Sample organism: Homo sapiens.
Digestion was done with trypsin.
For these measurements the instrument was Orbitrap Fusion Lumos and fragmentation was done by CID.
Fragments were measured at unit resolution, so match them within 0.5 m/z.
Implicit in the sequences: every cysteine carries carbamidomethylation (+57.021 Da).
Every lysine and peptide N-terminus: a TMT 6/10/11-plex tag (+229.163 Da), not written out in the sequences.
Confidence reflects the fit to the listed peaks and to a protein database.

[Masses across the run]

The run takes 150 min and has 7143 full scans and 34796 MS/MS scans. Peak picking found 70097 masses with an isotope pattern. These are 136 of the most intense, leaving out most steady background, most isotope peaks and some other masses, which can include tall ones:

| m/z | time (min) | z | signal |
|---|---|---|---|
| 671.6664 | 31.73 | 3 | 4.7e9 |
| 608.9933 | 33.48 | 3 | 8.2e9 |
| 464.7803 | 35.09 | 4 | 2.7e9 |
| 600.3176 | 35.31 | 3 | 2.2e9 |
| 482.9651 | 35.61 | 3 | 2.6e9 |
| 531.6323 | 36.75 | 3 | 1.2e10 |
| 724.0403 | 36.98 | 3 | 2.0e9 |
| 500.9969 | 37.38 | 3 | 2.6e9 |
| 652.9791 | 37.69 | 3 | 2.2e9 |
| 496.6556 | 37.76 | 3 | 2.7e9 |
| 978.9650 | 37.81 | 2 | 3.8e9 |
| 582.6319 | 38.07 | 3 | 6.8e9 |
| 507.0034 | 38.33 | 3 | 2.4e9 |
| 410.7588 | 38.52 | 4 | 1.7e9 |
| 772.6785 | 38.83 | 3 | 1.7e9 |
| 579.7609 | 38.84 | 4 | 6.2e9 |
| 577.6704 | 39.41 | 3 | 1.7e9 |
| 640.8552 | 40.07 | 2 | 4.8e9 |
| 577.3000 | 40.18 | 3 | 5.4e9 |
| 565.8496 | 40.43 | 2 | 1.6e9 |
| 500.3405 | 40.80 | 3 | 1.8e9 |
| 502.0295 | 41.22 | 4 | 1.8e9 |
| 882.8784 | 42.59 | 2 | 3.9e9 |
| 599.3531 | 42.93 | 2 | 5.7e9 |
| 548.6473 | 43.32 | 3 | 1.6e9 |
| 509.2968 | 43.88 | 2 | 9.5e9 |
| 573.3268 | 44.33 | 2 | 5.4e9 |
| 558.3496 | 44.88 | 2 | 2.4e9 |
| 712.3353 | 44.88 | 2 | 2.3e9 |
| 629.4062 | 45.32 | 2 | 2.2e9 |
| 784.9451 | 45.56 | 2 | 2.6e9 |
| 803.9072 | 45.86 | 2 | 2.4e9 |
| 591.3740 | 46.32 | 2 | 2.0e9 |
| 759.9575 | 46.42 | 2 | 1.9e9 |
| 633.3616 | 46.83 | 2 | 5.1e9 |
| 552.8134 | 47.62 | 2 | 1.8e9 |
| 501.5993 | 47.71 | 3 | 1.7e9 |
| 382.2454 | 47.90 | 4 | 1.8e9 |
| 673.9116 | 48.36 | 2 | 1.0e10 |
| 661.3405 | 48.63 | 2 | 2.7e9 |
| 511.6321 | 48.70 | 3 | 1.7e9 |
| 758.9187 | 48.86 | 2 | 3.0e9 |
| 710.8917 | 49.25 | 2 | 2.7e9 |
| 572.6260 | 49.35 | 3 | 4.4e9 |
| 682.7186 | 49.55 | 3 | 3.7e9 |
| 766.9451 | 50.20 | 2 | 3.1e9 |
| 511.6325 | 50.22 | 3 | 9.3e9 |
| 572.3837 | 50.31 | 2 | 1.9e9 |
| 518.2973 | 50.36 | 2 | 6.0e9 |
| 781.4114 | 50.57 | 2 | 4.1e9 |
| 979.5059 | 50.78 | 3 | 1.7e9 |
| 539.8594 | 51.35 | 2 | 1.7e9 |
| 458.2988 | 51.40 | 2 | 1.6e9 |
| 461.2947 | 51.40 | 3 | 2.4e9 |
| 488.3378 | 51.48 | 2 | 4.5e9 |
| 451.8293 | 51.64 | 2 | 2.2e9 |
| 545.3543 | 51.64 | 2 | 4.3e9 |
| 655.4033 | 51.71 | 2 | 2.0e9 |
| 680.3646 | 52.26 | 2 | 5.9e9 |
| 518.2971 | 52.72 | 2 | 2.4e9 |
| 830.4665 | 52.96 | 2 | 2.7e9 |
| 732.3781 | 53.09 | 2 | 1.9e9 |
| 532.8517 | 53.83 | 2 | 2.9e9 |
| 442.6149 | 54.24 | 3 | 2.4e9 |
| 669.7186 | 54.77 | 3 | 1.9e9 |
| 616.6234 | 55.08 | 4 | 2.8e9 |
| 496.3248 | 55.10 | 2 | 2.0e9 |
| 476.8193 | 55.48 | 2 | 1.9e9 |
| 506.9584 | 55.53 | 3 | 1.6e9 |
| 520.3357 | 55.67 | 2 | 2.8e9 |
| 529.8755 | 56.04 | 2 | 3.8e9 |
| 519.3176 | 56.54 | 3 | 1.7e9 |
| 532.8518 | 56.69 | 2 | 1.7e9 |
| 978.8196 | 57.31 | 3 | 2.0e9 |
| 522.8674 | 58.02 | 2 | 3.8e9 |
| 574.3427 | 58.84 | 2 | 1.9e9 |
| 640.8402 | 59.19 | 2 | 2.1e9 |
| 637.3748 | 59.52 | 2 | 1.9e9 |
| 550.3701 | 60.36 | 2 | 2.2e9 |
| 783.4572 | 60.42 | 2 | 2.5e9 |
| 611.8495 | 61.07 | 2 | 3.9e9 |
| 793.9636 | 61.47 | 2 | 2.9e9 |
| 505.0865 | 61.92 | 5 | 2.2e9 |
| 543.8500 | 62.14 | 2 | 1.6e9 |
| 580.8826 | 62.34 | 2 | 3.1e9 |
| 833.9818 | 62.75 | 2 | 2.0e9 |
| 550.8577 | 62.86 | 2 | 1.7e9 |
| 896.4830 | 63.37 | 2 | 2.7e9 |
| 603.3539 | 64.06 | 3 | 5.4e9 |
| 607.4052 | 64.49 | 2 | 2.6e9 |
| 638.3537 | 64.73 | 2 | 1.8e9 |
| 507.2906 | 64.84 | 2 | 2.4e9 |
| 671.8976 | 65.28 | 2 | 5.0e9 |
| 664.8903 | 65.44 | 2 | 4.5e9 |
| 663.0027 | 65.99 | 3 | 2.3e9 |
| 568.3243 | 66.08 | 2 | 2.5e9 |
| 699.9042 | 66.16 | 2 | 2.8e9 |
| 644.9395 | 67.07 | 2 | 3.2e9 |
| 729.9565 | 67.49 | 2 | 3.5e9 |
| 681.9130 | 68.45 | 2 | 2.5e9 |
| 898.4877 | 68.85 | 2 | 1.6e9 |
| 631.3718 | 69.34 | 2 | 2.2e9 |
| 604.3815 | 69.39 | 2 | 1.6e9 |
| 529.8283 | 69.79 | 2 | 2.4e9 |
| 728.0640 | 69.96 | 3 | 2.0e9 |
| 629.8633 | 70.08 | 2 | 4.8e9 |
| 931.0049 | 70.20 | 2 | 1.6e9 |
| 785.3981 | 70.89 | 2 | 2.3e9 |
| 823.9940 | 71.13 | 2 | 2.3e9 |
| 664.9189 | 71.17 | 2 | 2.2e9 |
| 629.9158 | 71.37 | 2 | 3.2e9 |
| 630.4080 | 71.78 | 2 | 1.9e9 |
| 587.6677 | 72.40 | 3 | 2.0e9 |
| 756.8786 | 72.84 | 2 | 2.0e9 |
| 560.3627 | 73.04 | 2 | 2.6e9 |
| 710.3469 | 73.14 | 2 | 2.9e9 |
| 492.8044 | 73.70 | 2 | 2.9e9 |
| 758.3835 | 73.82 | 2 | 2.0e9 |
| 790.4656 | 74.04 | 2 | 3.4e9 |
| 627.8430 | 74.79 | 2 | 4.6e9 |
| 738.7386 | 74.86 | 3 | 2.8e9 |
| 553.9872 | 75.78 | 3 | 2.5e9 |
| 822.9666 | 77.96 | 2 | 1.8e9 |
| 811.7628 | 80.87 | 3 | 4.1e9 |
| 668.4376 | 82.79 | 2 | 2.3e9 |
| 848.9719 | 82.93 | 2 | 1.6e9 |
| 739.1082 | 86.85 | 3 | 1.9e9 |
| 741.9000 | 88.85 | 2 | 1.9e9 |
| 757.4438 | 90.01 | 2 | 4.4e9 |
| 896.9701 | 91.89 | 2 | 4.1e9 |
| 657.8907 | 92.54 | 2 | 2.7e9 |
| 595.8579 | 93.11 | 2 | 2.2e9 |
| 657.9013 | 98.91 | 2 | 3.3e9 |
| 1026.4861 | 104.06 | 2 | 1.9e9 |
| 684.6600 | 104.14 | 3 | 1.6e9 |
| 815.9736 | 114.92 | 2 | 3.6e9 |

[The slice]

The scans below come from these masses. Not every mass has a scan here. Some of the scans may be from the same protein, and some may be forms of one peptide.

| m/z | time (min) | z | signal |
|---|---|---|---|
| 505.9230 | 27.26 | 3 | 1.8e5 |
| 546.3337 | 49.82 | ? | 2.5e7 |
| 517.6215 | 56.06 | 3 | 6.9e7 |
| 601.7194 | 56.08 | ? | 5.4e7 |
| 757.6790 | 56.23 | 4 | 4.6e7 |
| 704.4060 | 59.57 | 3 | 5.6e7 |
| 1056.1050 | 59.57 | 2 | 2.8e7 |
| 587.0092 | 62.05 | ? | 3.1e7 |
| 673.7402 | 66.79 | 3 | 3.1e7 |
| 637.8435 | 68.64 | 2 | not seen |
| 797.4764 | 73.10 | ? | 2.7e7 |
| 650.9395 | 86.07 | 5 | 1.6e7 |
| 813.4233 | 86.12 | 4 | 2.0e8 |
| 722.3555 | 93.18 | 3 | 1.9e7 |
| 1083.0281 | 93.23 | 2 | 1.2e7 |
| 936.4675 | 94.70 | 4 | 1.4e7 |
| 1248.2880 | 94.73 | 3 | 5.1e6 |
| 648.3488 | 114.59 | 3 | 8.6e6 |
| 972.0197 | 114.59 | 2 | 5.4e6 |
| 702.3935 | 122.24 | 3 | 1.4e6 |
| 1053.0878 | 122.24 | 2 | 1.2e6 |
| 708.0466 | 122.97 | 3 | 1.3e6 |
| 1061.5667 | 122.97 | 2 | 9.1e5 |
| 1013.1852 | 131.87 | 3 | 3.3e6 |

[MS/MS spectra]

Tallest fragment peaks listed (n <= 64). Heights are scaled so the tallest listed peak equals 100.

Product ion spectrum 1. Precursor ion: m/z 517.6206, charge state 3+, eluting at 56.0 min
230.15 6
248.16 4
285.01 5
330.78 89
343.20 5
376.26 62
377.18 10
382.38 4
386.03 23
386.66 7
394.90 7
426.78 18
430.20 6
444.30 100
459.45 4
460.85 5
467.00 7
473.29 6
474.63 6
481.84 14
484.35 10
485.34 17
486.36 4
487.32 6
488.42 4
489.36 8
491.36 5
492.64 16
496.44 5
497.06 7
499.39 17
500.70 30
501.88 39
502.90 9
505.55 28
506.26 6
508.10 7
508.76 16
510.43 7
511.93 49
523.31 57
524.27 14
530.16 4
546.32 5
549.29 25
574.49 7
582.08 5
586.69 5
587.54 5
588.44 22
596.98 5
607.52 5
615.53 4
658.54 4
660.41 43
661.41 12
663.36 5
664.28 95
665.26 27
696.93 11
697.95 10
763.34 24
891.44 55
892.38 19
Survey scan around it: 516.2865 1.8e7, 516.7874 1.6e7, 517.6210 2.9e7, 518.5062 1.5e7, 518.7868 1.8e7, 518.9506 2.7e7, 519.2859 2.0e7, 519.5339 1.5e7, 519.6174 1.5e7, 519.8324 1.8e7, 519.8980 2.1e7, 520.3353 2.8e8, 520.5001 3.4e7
Candidates, best first:
1. FGN[Deamidated]DVQHFK	98%
Peak annotations: y5 2+ = 444.30, b4 = 664.28, y3 2+ = 330.78, y1 = 376.26, y2 = 523.31, b6 = 891.44, parent-H2O 3+ = 511.93, y3 = 660.41, y6 2+ = 501.88, b4 isotope = 665.26, b3 = 549.29, b5 = 763.34, b8 2+ = 588.44, b6 isotope = 892.38, y2 isotope = 524.27, y3 isotope = 661.41, y4 2+ = 394.90, b5 2+ = 382.38

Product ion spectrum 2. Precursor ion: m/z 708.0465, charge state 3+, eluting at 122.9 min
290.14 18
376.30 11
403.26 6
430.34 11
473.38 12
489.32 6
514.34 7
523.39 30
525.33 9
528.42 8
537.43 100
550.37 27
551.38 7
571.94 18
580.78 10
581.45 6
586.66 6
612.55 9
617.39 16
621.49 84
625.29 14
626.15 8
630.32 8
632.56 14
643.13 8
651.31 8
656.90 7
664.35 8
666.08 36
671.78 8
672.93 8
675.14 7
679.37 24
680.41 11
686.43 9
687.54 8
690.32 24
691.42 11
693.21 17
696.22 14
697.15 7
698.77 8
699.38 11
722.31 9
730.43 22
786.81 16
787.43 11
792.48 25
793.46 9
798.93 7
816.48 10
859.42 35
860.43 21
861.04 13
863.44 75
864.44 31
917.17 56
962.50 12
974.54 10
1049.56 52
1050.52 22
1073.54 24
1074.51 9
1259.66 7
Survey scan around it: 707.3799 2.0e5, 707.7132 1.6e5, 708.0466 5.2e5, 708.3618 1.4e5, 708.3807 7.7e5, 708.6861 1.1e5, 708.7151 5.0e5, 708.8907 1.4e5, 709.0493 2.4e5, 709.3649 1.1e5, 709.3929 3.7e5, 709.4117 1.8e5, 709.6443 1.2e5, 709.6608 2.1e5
Candidates, best first:
1. QMQLEN[Deamidated]VSVALEFLDR	95%
Peak annotations: b7 2+ = 537.43, b9-H2O 2+ = 621.49, y7 = 863.44, b14 2+ = 917.17, y9 = 1049.56, b10 2+ = 666.08, b5 = 859.42, y7 isotope = 864.44, y4 = 550.37, y6 = 792.48, b7 = 1073.54, y5 = 679.37, y9 isotope = 1050.52, b4 = 730.43, b8-H2O 2+ = 571.94, y2 = 290.14, b3 = 617.39, b12 2+ = 786.81, y11 2+ = 632.56, y8 = 962.50, y5 isotope = 680.41, b5 2+ = 430.34, b8 2+ = 580.78, b6 or b15 2+ = 974.54, y6 isotope = 793.46, y9 2+ = 525.33, b7 isotope = 1074.51, b11 2+ = 722.31, b9 2+ = 630.32, b10-H2O 2+ = 656.90, b9 = 1259.66, y4 isotope = 551.38, y3 = 403.26, b2 = 489.32

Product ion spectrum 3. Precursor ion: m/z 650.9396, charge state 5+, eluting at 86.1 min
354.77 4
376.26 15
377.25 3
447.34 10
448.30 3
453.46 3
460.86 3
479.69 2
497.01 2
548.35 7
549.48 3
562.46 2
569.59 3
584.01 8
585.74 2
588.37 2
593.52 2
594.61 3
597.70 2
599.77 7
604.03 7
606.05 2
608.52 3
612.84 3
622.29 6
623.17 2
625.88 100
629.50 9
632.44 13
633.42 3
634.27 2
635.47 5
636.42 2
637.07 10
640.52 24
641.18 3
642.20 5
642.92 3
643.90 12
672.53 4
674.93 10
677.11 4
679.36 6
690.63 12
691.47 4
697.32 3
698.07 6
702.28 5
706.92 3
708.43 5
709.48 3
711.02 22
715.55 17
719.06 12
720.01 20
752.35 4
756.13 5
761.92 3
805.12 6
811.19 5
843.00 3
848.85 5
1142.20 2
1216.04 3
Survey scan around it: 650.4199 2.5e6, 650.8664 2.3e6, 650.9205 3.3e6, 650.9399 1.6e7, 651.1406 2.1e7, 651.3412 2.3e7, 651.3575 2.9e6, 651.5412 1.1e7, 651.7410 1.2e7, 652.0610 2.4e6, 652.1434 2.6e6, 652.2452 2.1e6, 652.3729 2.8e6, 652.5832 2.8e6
Candidates, best first:
1. HTGPGILSMANAGPNTN[Deamidated]GSQFFICTAK	70%
2. HTGPGILSMANAGPN[Deamidated]TNGSQFFICTAK	10%
3. HTGPGILSMAN[Deamidated]AGPNTNGSQFFICTAK	10%
4. HTGPGILSMANAGPNTNGSQ[Deamidated]FFICTAK	5%
Peak annotations for the first candidate: y1 = 376.26, b13 2+ = 719.06, b12 2+ = 690.63, y2 = 447.34, y3 = 548.35, b5 = 679.36, y4 = 708.43, y1 isotope = 377.25, y4 isotope = 709.48, y2 isotope = 448.30, y3 isotope = 549.48, b21 2+ = 1142.20

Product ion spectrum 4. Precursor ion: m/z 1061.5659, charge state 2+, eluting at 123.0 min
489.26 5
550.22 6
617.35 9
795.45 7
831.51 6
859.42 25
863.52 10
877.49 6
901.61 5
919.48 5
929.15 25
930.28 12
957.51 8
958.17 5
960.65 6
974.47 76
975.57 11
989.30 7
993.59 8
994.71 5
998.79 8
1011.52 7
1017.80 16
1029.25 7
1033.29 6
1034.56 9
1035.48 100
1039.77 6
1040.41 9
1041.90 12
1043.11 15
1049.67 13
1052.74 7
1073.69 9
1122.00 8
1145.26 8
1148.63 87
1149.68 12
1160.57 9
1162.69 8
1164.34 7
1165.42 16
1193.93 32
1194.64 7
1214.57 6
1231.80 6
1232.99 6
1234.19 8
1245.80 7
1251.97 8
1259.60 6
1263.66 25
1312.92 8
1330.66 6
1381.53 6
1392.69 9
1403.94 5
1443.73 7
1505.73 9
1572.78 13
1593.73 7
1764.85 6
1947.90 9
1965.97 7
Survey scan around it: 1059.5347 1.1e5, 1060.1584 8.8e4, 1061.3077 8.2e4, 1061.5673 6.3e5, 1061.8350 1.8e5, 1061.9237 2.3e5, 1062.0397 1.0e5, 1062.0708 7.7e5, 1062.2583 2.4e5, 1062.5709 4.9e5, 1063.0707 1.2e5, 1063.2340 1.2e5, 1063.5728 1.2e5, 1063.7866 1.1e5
Same neutral mass as scan 2, in a different charge state and at about the same time. Shared peaks include scan 2's b2, b3, b5, b7, b9, y4, y7 and y9.
Candidates, best first:
1. QMQLEN[Deamidated]VSVALEFLDR	99%
Peak annotations: y10 = 1148.63, b6 = 974.47, y11 = 1263.66, b5 = 859.42, b12 = 1572.78, y9 = 1049.67, y10 isotope = 1149.68, b6 isotope = 975.57, y7 = 863.52, b8 = 1160.57, b7 = 1073.69, b15 = 1947.90, y12 = 1392.69, b3 = 617.35, y13 = 1505.73, b6-NH3 = 957.51, b11 = 1443.73, parent-H2O 2+ = 1052.74, b9 = 1259.60, a5 = 831.51, y4 = 550.22, b10 = 1330.66, y15 = 1764.85, b2 = 489.26

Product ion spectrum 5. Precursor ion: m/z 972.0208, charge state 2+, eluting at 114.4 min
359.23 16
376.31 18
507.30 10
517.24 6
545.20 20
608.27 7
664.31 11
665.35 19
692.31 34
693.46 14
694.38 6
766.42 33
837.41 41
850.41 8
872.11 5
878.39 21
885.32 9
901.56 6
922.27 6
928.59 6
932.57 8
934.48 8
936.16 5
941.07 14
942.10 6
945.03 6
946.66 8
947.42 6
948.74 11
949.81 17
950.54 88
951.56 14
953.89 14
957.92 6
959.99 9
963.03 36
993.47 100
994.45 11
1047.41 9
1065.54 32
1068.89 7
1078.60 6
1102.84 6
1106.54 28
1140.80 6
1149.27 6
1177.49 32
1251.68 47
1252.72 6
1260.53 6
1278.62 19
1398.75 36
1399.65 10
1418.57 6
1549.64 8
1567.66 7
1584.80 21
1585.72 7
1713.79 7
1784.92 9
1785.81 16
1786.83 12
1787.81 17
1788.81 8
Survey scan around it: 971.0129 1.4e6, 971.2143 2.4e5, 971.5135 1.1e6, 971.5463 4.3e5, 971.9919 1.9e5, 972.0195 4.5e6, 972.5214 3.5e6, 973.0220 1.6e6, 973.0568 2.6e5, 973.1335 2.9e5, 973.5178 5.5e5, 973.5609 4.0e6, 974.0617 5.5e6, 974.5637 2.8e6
Candidates, best first:
1. EWFWDLATGTMK	99%
Peak annotations: b5 = 993.47, y7 = 950.54, y9 = 1251.68, y6 = 837.41, parent-H2O 2+ = 963.03, y10 = 1398.75, b3 = 692.31, y5 = 766.42, b7 = 1177.49, y8 = 1065.54, b6 = 1106.54, b4 = 878.39, y11 = 1584.80, b2 = 545.20, y4 = 665.35, b8 = 1278.62, y1 = 376.31, b1 = 359.23, b3 isotope = 693.46, y7 isotope = 951.56, b5 isotope = 994.45, a3 = 664.31, y10 isotope = 1399.65, y2 = 507.30, b11-H2O = 1549.64, y7-H2O = 932.57, a4 = 850.41, b11 = 1567.66, y11 isotope = 1585.72, y3 = 608.27, b8-H2O = 1260.53, y9 isotope = 1252.72, a2 = 517.24, a6 = 1078.60, b10-H2O = 1418.57

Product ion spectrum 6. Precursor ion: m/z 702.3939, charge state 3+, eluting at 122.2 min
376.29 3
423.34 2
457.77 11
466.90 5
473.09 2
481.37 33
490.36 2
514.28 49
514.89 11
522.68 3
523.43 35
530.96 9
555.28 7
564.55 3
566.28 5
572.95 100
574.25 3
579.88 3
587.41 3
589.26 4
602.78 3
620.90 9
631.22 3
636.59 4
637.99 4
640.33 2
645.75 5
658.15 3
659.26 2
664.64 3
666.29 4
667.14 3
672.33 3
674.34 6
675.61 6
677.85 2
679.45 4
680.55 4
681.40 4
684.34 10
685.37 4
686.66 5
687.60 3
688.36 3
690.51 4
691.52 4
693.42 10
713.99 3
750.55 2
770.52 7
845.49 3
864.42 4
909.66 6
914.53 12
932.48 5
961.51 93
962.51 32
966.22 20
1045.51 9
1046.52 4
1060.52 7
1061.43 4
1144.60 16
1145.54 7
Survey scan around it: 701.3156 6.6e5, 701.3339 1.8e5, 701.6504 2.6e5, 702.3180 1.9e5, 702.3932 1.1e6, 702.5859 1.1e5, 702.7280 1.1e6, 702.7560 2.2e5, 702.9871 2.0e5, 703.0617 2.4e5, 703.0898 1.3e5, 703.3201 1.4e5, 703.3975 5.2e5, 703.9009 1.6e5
Candidates, best first:
1. FPELESLVPNALDYIR	99%
Peak annotations: b8 2+ = 572.95, y8 = 961.51, b7 2+ = 523.43, y8 2+ = 481.37, y8 isotope = 962.51, b15 2+ = 966.22, b8 = 1144.60, b6-H2O = 914.53, b7 = 1045.51, y9 2+ = 530.96, b8 isotope = 1145.54, y9 = 1060.52, y4 = 566.28, b6 = 932.48, y9 isotope = 1061.43, y5 = 679.45, b7 isotope = 1046.52, y7 = 864.42, y10 2+ = 587.41, b5 = 845.49

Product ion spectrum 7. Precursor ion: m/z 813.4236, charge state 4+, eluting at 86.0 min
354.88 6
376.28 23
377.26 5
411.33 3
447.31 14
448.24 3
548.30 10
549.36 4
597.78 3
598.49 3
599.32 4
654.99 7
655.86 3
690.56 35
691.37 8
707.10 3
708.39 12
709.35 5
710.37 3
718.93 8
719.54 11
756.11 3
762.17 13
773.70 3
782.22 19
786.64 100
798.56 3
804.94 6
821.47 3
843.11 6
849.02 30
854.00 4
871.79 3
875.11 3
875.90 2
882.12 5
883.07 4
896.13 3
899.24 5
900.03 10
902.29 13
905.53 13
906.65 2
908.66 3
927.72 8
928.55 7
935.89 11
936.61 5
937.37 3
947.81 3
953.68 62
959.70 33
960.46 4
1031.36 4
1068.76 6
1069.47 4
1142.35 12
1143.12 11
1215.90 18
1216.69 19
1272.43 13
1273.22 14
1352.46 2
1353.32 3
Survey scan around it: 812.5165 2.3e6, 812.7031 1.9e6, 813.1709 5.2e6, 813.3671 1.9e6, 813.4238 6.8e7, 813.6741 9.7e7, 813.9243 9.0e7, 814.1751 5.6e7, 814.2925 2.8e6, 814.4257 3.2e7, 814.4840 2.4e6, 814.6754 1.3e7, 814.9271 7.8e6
Candidates, best first:
1. HTGPGILSMANAGPNTN[Deamidated]GSQFFICTAK	60%
2. HTGPGILSMANAGPNTNGSQ[Deamidated]FFICTAK	30%
3. HTGPGILSMANAGPN[Deamidated]TNGSQFFICTAK	5%
Peak annotations for the first candidate: b12 2+ = 690.56, y1 = 376.28, b22 2+ = 1215.90, y2 = 447.31, b23 2+ = 1272.43, b7 = 905.53, b21 2+ = 1142.35, y4 = 708.39, y3 = 548.30, b13 2+ = 718.93, b11 2+ = 654.99, b20 2+ = 1068.76, y4 2+ = 354.88, y15 2+ = 936.61, y4 isotope = 709.35, y1 isotope = 377.26, y3 isotope = 549.36, y5 2+ = 411.33, b16 2+ = 875.11, b10 2+ = 597.78, y5 = 821.47, y2 isotope = 448.24, b7 isotope = 906.65

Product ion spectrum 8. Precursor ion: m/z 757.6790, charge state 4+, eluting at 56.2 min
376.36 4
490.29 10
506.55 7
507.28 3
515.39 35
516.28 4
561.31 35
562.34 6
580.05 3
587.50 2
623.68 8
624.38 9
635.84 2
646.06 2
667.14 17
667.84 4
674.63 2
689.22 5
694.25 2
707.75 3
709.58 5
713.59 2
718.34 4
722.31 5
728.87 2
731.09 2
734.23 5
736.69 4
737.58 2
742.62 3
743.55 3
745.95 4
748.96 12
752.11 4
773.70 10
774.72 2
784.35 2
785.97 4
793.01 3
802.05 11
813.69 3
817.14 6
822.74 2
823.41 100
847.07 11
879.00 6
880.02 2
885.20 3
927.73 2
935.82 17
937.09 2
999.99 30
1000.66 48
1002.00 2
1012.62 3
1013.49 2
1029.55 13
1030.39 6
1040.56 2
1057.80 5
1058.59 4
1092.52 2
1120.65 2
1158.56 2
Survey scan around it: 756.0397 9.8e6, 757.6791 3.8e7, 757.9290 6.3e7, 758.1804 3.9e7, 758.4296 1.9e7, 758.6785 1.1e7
Candidates, best first: unknown

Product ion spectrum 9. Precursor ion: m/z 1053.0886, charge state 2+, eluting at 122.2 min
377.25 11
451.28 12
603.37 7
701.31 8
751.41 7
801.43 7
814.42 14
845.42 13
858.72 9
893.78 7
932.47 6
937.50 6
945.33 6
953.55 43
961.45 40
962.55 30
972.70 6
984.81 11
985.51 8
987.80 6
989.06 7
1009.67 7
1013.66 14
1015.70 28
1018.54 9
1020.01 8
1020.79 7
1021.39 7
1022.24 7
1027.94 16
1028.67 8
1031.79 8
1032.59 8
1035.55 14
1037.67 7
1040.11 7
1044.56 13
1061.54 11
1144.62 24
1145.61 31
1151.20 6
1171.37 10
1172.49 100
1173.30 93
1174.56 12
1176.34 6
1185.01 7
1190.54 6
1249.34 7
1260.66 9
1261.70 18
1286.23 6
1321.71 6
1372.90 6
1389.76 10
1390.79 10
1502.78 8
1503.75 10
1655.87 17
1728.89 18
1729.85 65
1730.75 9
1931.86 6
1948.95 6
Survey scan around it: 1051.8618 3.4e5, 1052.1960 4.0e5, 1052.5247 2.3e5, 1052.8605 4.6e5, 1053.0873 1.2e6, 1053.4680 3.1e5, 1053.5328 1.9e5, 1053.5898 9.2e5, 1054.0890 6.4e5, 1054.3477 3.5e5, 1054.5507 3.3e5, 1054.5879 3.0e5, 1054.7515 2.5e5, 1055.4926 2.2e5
The same neutral mass as scan 6, at another charge and at about the same time. The peaks in common include that scan's b5, b6, b8 and y8.
Candidates, best first:
1. FPELESLVPNALDYIR	90%
Peak annotations: y8 = 961.45, y8 isotope = 962.55, b8 = 1144.62, y15 = 1728.89, b5 = 845.42, y3 = 451.28, b1 = 377.25, y12 = 1389.76, y12 isotope = 1390.79, y11 = 1260.66, y13 = 1502.78, b3 = 603.37, b6 = 932.47

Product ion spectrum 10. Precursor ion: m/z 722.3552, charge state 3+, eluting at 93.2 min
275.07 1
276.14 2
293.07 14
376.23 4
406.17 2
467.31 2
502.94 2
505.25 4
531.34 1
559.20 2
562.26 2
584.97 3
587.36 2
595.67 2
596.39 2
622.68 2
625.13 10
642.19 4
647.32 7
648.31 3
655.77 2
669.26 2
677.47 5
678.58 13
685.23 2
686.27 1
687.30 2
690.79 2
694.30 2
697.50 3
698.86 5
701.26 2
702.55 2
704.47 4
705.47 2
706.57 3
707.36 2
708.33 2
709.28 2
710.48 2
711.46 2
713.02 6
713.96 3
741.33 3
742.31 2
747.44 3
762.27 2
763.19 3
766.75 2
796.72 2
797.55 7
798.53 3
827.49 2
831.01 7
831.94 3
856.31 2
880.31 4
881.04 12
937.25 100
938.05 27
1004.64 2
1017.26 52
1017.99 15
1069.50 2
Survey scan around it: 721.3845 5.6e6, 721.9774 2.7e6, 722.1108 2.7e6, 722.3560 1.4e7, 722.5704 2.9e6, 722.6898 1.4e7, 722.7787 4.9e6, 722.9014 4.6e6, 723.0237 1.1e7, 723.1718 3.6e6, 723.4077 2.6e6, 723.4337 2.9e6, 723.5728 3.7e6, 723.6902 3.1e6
Candidates, best first:
1. YWPQEAGEYAVHVLCN	90%
Peak annotations: b14 2+ = 937.25, b15 2+ = 1017.26, y2 = 293.07, y5-NH3 = 625.13, b12 2+ = 831.01, b10 2+ = 713.02, b9 2+ = 677.47, y5 = 642.19, y4 = 505.25, y6 = 741.33, y6 isotope = 742.31

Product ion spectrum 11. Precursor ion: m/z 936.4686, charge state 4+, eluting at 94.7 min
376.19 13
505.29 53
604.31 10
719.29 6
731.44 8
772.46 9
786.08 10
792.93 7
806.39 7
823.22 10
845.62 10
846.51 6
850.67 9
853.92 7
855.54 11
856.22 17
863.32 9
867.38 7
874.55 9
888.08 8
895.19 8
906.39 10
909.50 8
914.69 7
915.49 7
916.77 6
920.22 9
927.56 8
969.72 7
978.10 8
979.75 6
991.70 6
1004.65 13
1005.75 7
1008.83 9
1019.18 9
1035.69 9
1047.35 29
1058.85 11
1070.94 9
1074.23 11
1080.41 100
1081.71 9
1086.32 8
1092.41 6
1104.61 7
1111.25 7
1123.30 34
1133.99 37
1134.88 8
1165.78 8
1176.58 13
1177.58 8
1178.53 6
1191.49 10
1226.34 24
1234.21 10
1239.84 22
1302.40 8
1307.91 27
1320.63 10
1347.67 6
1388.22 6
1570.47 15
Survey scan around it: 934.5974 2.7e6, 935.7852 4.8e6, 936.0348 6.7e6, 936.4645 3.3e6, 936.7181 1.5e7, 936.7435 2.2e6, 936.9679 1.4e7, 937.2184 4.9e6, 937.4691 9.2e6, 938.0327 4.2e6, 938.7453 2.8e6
Candidates, best first:
1. SLGPN[Deamidated]SCSAN[Deamidated]GPGLYLIHGPNLYCYSDVEK	80%
Peak annotations: y27-H2O 3+ or b28 3+ = 1080.41, y2 = 505.29, b23 2+ = 1307.91, b22 2+ = 1226.34, b27 2+ = 1570.47, y18-H2O 2+ = 1176.58, y1 = 376.19, y19 3+ = 823.22, y21 2+ = 1320.63, a10 = 1191.49, y3 = 604.31, y19 2+ = 1234.21, y15 2+ = 1019.18, b18 2+ = 1035.69, y27 3+ or b9-H2O = 1086.32, y5 = 806.39, b9 = 1104.61, b15 2+ = 853.92, y4 = 719.29

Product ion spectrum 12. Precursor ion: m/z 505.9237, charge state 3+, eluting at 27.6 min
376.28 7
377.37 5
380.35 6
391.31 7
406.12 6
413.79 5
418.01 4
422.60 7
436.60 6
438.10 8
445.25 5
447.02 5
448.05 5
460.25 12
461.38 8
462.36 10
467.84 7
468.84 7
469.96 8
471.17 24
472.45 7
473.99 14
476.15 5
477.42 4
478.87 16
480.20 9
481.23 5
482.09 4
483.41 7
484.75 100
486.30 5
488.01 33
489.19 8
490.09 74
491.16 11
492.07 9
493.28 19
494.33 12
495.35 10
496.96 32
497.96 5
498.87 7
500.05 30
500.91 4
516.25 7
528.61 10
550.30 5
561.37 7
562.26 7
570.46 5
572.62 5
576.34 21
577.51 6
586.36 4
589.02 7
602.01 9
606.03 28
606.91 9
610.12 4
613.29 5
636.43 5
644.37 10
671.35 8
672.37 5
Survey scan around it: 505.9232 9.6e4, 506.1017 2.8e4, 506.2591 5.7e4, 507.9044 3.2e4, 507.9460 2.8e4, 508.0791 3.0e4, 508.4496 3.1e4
Candidates, best first:
1. DDM[Oxidation]QHQVLER	99%
Peak annotations: parent-H2O 3+ = 500.05, b2 = 460.25, y5 = 644.37

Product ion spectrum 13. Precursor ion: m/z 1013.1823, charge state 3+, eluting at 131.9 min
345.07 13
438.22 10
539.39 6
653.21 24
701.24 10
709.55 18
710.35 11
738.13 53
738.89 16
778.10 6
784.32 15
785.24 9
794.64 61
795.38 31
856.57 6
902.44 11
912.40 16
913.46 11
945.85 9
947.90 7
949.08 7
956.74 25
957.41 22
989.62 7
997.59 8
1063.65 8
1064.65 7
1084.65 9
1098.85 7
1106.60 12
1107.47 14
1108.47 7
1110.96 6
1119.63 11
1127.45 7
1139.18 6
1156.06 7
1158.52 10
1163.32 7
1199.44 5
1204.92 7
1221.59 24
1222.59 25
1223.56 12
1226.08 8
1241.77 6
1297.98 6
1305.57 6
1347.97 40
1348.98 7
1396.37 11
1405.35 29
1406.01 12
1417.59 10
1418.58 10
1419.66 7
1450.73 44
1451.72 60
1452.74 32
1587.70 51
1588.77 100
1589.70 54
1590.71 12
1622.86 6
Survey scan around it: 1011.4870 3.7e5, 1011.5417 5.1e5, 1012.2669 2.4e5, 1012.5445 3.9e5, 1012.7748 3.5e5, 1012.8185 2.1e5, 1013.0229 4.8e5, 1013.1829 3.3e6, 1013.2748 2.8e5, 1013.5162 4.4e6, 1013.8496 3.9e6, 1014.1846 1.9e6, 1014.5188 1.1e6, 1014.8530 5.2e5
Candidates, best first:
1. EAMQQADDWLGIPQVITPEEIVDPN	60%
Peak annotations: b12 2+ = 794.64, b11 2+ = 738.13, b12 = 1587.70, y13 = 1450.73, b15 2+ = 956.74, y8 = 912.40, y3 = 345.07, y8 isotope = 913.46, b10 isotope = 1418.58, b10 = 1417.59, b17 2+ = 1063.65, y5-H2O = 539.39, b21 2+ = 1297.98

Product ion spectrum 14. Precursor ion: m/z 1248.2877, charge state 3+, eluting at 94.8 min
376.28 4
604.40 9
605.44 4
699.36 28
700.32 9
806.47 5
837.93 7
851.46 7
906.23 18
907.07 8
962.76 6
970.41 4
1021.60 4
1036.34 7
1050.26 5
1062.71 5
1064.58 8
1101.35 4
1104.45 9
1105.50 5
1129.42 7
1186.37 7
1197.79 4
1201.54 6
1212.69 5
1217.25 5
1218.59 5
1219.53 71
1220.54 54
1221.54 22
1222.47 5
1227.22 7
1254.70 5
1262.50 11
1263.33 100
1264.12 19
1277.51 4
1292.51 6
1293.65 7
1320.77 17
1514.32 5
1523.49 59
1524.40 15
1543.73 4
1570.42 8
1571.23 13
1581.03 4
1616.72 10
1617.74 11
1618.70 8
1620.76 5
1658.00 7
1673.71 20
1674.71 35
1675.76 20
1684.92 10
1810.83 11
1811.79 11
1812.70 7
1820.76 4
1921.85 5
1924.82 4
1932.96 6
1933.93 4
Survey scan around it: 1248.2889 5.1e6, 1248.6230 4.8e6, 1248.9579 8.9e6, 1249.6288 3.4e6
Candidates, best first:
1. SLGPN[Deamidated]SCSAN[Deamidated]GPGLYLIHGPNLYCYSDVEK	35%
2. SLGPNSCSAN[Deamidated]GPGLYLIHGPN[Deamidated]LYCYSDVEK	30%
3. SLGPN[Deamidated]SCSANGPGLYLIHGPN[Deamidated]LYCYSDVEK	15%
Peak annotations for the first candidate: b10 = 1219.53, b10 isotope = 1220.54, b5 = 699.36, y12 = 1673.71, y13 2+ = 906.23, y26-H2O 2+ = 1571.23, y13 isotope = 1811.79, y20 2+ = 1262.50, y13 = 1810.83, y11 isotope = 1617.74, y11 = 1616.72, b5 isotope = 700.32, y3 = 604.40, b9 = 1104.45, b27 2+ = 1570.42, y7 = 1129.42, y8 = 1292.51, b10-H2O = 1201.54, b17 = 1932.96, b22-H2O 2+ = 1217.25, b9 isotope = 1105.50, y5 = 806.47, y3 isotope = 605.44, b17 isotope = 1933.93, y1 = 376.28, b14 = 1543.73

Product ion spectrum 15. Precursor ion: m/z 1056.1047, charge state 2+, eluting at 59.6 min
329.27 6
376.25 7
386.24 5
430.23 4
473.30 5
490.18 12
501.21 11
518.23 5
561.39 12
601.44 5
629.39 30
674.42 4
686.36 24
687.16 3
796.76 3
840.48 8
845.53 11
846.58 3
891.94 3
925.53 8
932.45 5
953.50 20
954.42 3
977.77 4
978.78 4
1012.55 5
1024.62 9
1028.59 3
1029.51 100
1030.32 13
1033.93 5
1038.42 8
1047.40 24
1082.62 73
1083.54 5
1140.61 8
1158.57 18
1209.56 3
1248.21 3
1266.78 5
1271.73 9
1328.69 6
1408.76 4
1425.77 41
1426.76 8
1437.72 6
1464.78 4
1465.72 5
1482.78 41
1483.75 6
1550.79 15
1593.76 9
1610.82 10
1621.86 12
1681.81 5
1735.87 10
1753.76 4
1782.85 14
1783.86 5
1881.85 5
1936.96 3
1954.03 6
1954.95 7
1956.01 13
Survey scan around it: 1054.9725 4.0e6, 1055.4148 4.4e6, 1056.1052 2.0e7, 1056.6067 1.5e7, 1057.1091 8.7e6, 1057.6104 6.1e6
Candidates, best first:
1. VTAQGPGLEPSGNIANK	99%
Peak annotations: y8 = 1029.51, b9 = 1082.62, y13 = 1482.78, y12 = 1425.77, b4 = 629.39, b5 = 686.36, b8 = 953.50, y9 = 1158.57, b14 = 1550.79, y16 = 1782.85, y8 isotope = 1030.32, y2 = 490.18, y3 = 561.39, b15 = 1621.86, y6 = 845.53, b3 = 501.21, y14 = 1610.82, b16 = 1735.87, y10 = 1271.73, y14-NH3 = 1593.76, b7 = 840.48, a8 = 925.53, y9-H2O = 1140.61, y12 isotope = 1426.76, y1 = 376.25, y11 = 1328.69, b1 = 329.27, b13 = 1437.72, y13 isotope = 1483.75, y8-NH3 = 1012.55, y15 = 1681.81, a4 = 601.44, y16 isotope = 1783.86, y13-NH3 = 1465.72, b9 isotope = 1083.54, b11 = 1266.78, y7 = 932.45, b2 = 430.23, y4 = 674.42, y12-NH3 = 1408.76, y13-H2O = 1464.78, b8 isotope = 954.42, y6 isotope = 846.58, b5 isotope = 687.16, y16 2+ = 891.94

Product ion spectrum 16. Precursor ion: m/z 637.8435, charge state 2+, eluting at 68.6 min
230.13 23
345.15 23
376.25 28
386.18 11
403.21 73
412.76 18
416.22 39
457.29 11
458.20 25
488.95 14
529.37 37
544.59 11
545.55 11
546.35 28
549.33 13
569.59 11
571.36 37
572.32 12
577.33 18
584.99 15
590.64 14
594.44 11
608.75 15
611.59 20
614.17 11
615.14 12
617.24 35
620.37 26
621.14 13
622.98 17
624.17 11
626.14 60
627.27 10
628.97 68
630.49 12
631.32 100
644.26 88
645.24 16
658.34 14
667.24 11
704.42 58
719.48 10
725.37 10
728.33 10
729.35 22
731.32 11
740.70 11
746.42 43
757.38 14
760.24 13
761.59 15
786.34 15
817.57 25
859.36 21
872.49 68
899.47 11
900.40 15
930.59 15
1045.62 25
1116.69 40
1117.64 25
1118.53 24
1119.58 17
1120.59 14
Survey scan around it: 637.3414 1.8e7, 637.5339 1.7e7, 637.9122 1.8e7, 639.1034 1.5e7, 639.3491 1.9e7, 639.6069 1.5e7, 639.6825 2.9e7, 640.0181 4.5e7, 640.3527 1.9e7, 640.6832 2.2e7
Candidates, best first:
1. WIN[Deamidated]LDNNR	99%
Peak annotations: y5 = 631.32, b3 = 644.26, y3 = 403.21, parent-H2O 2+ = 628.97, b5 = 872.49, y6 = 746.42, b1 = 416.22, b2 = 529.37, y6-NH3 = 729.35, y7 = 859.36, b3 isotope = 645.24, b4 = 757.38, y3-NH3 = 386.18, y6-H2O = 728.33

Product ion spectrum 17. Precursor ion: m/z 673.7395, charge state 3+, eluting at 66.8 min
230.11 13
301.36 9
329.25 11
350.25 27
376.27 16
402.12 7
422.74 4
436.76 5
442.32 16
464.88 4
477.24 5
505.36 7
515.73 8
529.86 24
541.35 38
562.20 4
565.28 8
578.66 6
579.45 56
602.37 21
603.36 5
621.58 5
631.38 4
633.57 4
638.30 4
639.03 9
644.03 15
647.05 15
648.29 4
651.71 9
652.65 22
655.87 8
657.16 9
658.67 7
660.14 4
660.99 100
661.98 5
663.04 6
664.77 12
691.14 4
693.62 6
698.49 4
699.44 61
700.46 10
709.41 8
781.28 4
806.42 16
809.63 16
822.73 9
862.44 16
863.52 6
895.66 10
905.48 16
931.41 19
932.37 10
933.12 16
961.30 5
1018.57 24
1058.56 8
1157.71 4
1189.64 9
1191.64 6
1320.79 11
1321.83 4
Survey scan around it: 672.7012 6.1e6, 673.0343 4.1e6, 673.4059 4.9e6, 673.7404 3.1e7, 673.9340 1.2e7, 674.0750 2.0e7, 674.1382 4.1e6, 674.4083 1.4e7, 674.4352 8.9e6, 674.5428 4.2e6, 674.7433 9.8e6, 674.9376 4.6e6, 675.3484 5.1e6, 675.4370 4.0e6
Candidates, best first: unassigned

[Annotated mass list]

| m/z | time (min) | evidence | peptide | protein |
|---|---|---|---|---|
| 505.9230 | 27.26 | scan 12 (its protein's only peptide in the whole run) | DDM[Oxidation]QHQVLER | DOCK2 (rests on one peptide) |
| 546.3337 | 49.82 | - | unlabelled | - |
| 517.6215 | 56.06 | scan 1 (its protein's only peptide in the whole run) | FGN[Deamidated]DVQHFK | GRB2 (rests on one peptide) |
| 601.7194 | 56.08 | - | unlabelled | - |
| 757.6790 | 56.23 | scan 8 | unlabelled | - |
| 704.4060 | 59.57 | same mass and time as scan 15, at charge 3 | VTAQGPGLEPSGNIANK | FLNA |
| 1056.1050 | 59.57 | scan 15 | VTAQGPGLEPSGNIANK | FLNA |
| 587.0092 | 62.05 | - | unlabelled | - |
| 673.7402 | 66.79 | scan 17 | unlabelled | - |
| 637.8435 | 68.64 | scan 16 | WIN[Deamidated]LDNNR | PRELP |
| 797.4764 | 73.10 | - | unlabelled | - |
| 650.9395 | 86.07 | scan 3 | HTGPGILSMANAGPNTN[Deamidated]GSQFFICTAK (site uncertain) | PPIA |
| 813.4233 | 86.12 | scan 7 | HTGPGILSMANAGPNTN[Deamidated]GSQFFICTAK (site uncertain) | PPIA |
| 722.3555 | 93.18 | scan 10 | YWPQEAGEYAVHVLCN | FLNA |
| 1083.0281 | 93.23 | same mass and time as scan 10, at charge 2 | YWPQEAGEYAVHVLCN | FLNA |
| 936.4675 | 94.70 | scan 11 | SLGPN[Deamidated]SCSAN[Deamidated]GPGLYLIHGPNLYCYSDVEK (uncertain) | HPX, if the peptide is right |
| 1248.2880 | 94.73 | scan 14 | SLGPN[Deamidated]SCSAN[Deamidated]GPGLYLIHGPNLYCYSDVEK (only a guess) | HPX, if the peptide is right |
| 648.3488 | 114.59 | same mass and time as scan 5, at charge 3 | EWFWDLATGTMK | HPX |
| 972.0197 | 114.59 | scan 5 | EWFWDLATGTMK | HPX |
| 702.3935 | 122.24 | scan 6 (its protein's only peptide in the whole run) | FPELESLVPNALDYIR | PRPF31 (rests on one peptide) |
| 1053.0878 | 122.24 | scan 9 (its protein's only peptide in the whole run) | FPELESLVPNALDYIR | PRPF31 (rests on one peptide) |
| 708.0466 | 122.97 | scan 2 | QMQLEN[Deamidated]VSVALEFLDR | FLNA (or a close relative) |
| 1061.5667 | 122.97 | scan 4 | QMQLEN[Deamidated]VSVALEFLDR | FLNA (or a close relative) |
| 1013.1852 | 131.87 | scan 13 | EAMQQADDWLGIPQVITPEEIVDPN (uncertain) | FLNA, if the peptide is right |

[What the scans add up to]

- Scans 2, 4, 10 and 15: 3 peptides of Filamin-A (FLNA, P21333). These scans cover residues 101-116, 384-400 and 635-650 of its 2647 residues. 1 of the peptides could also come from a close relative. Scan 13 may belong here too.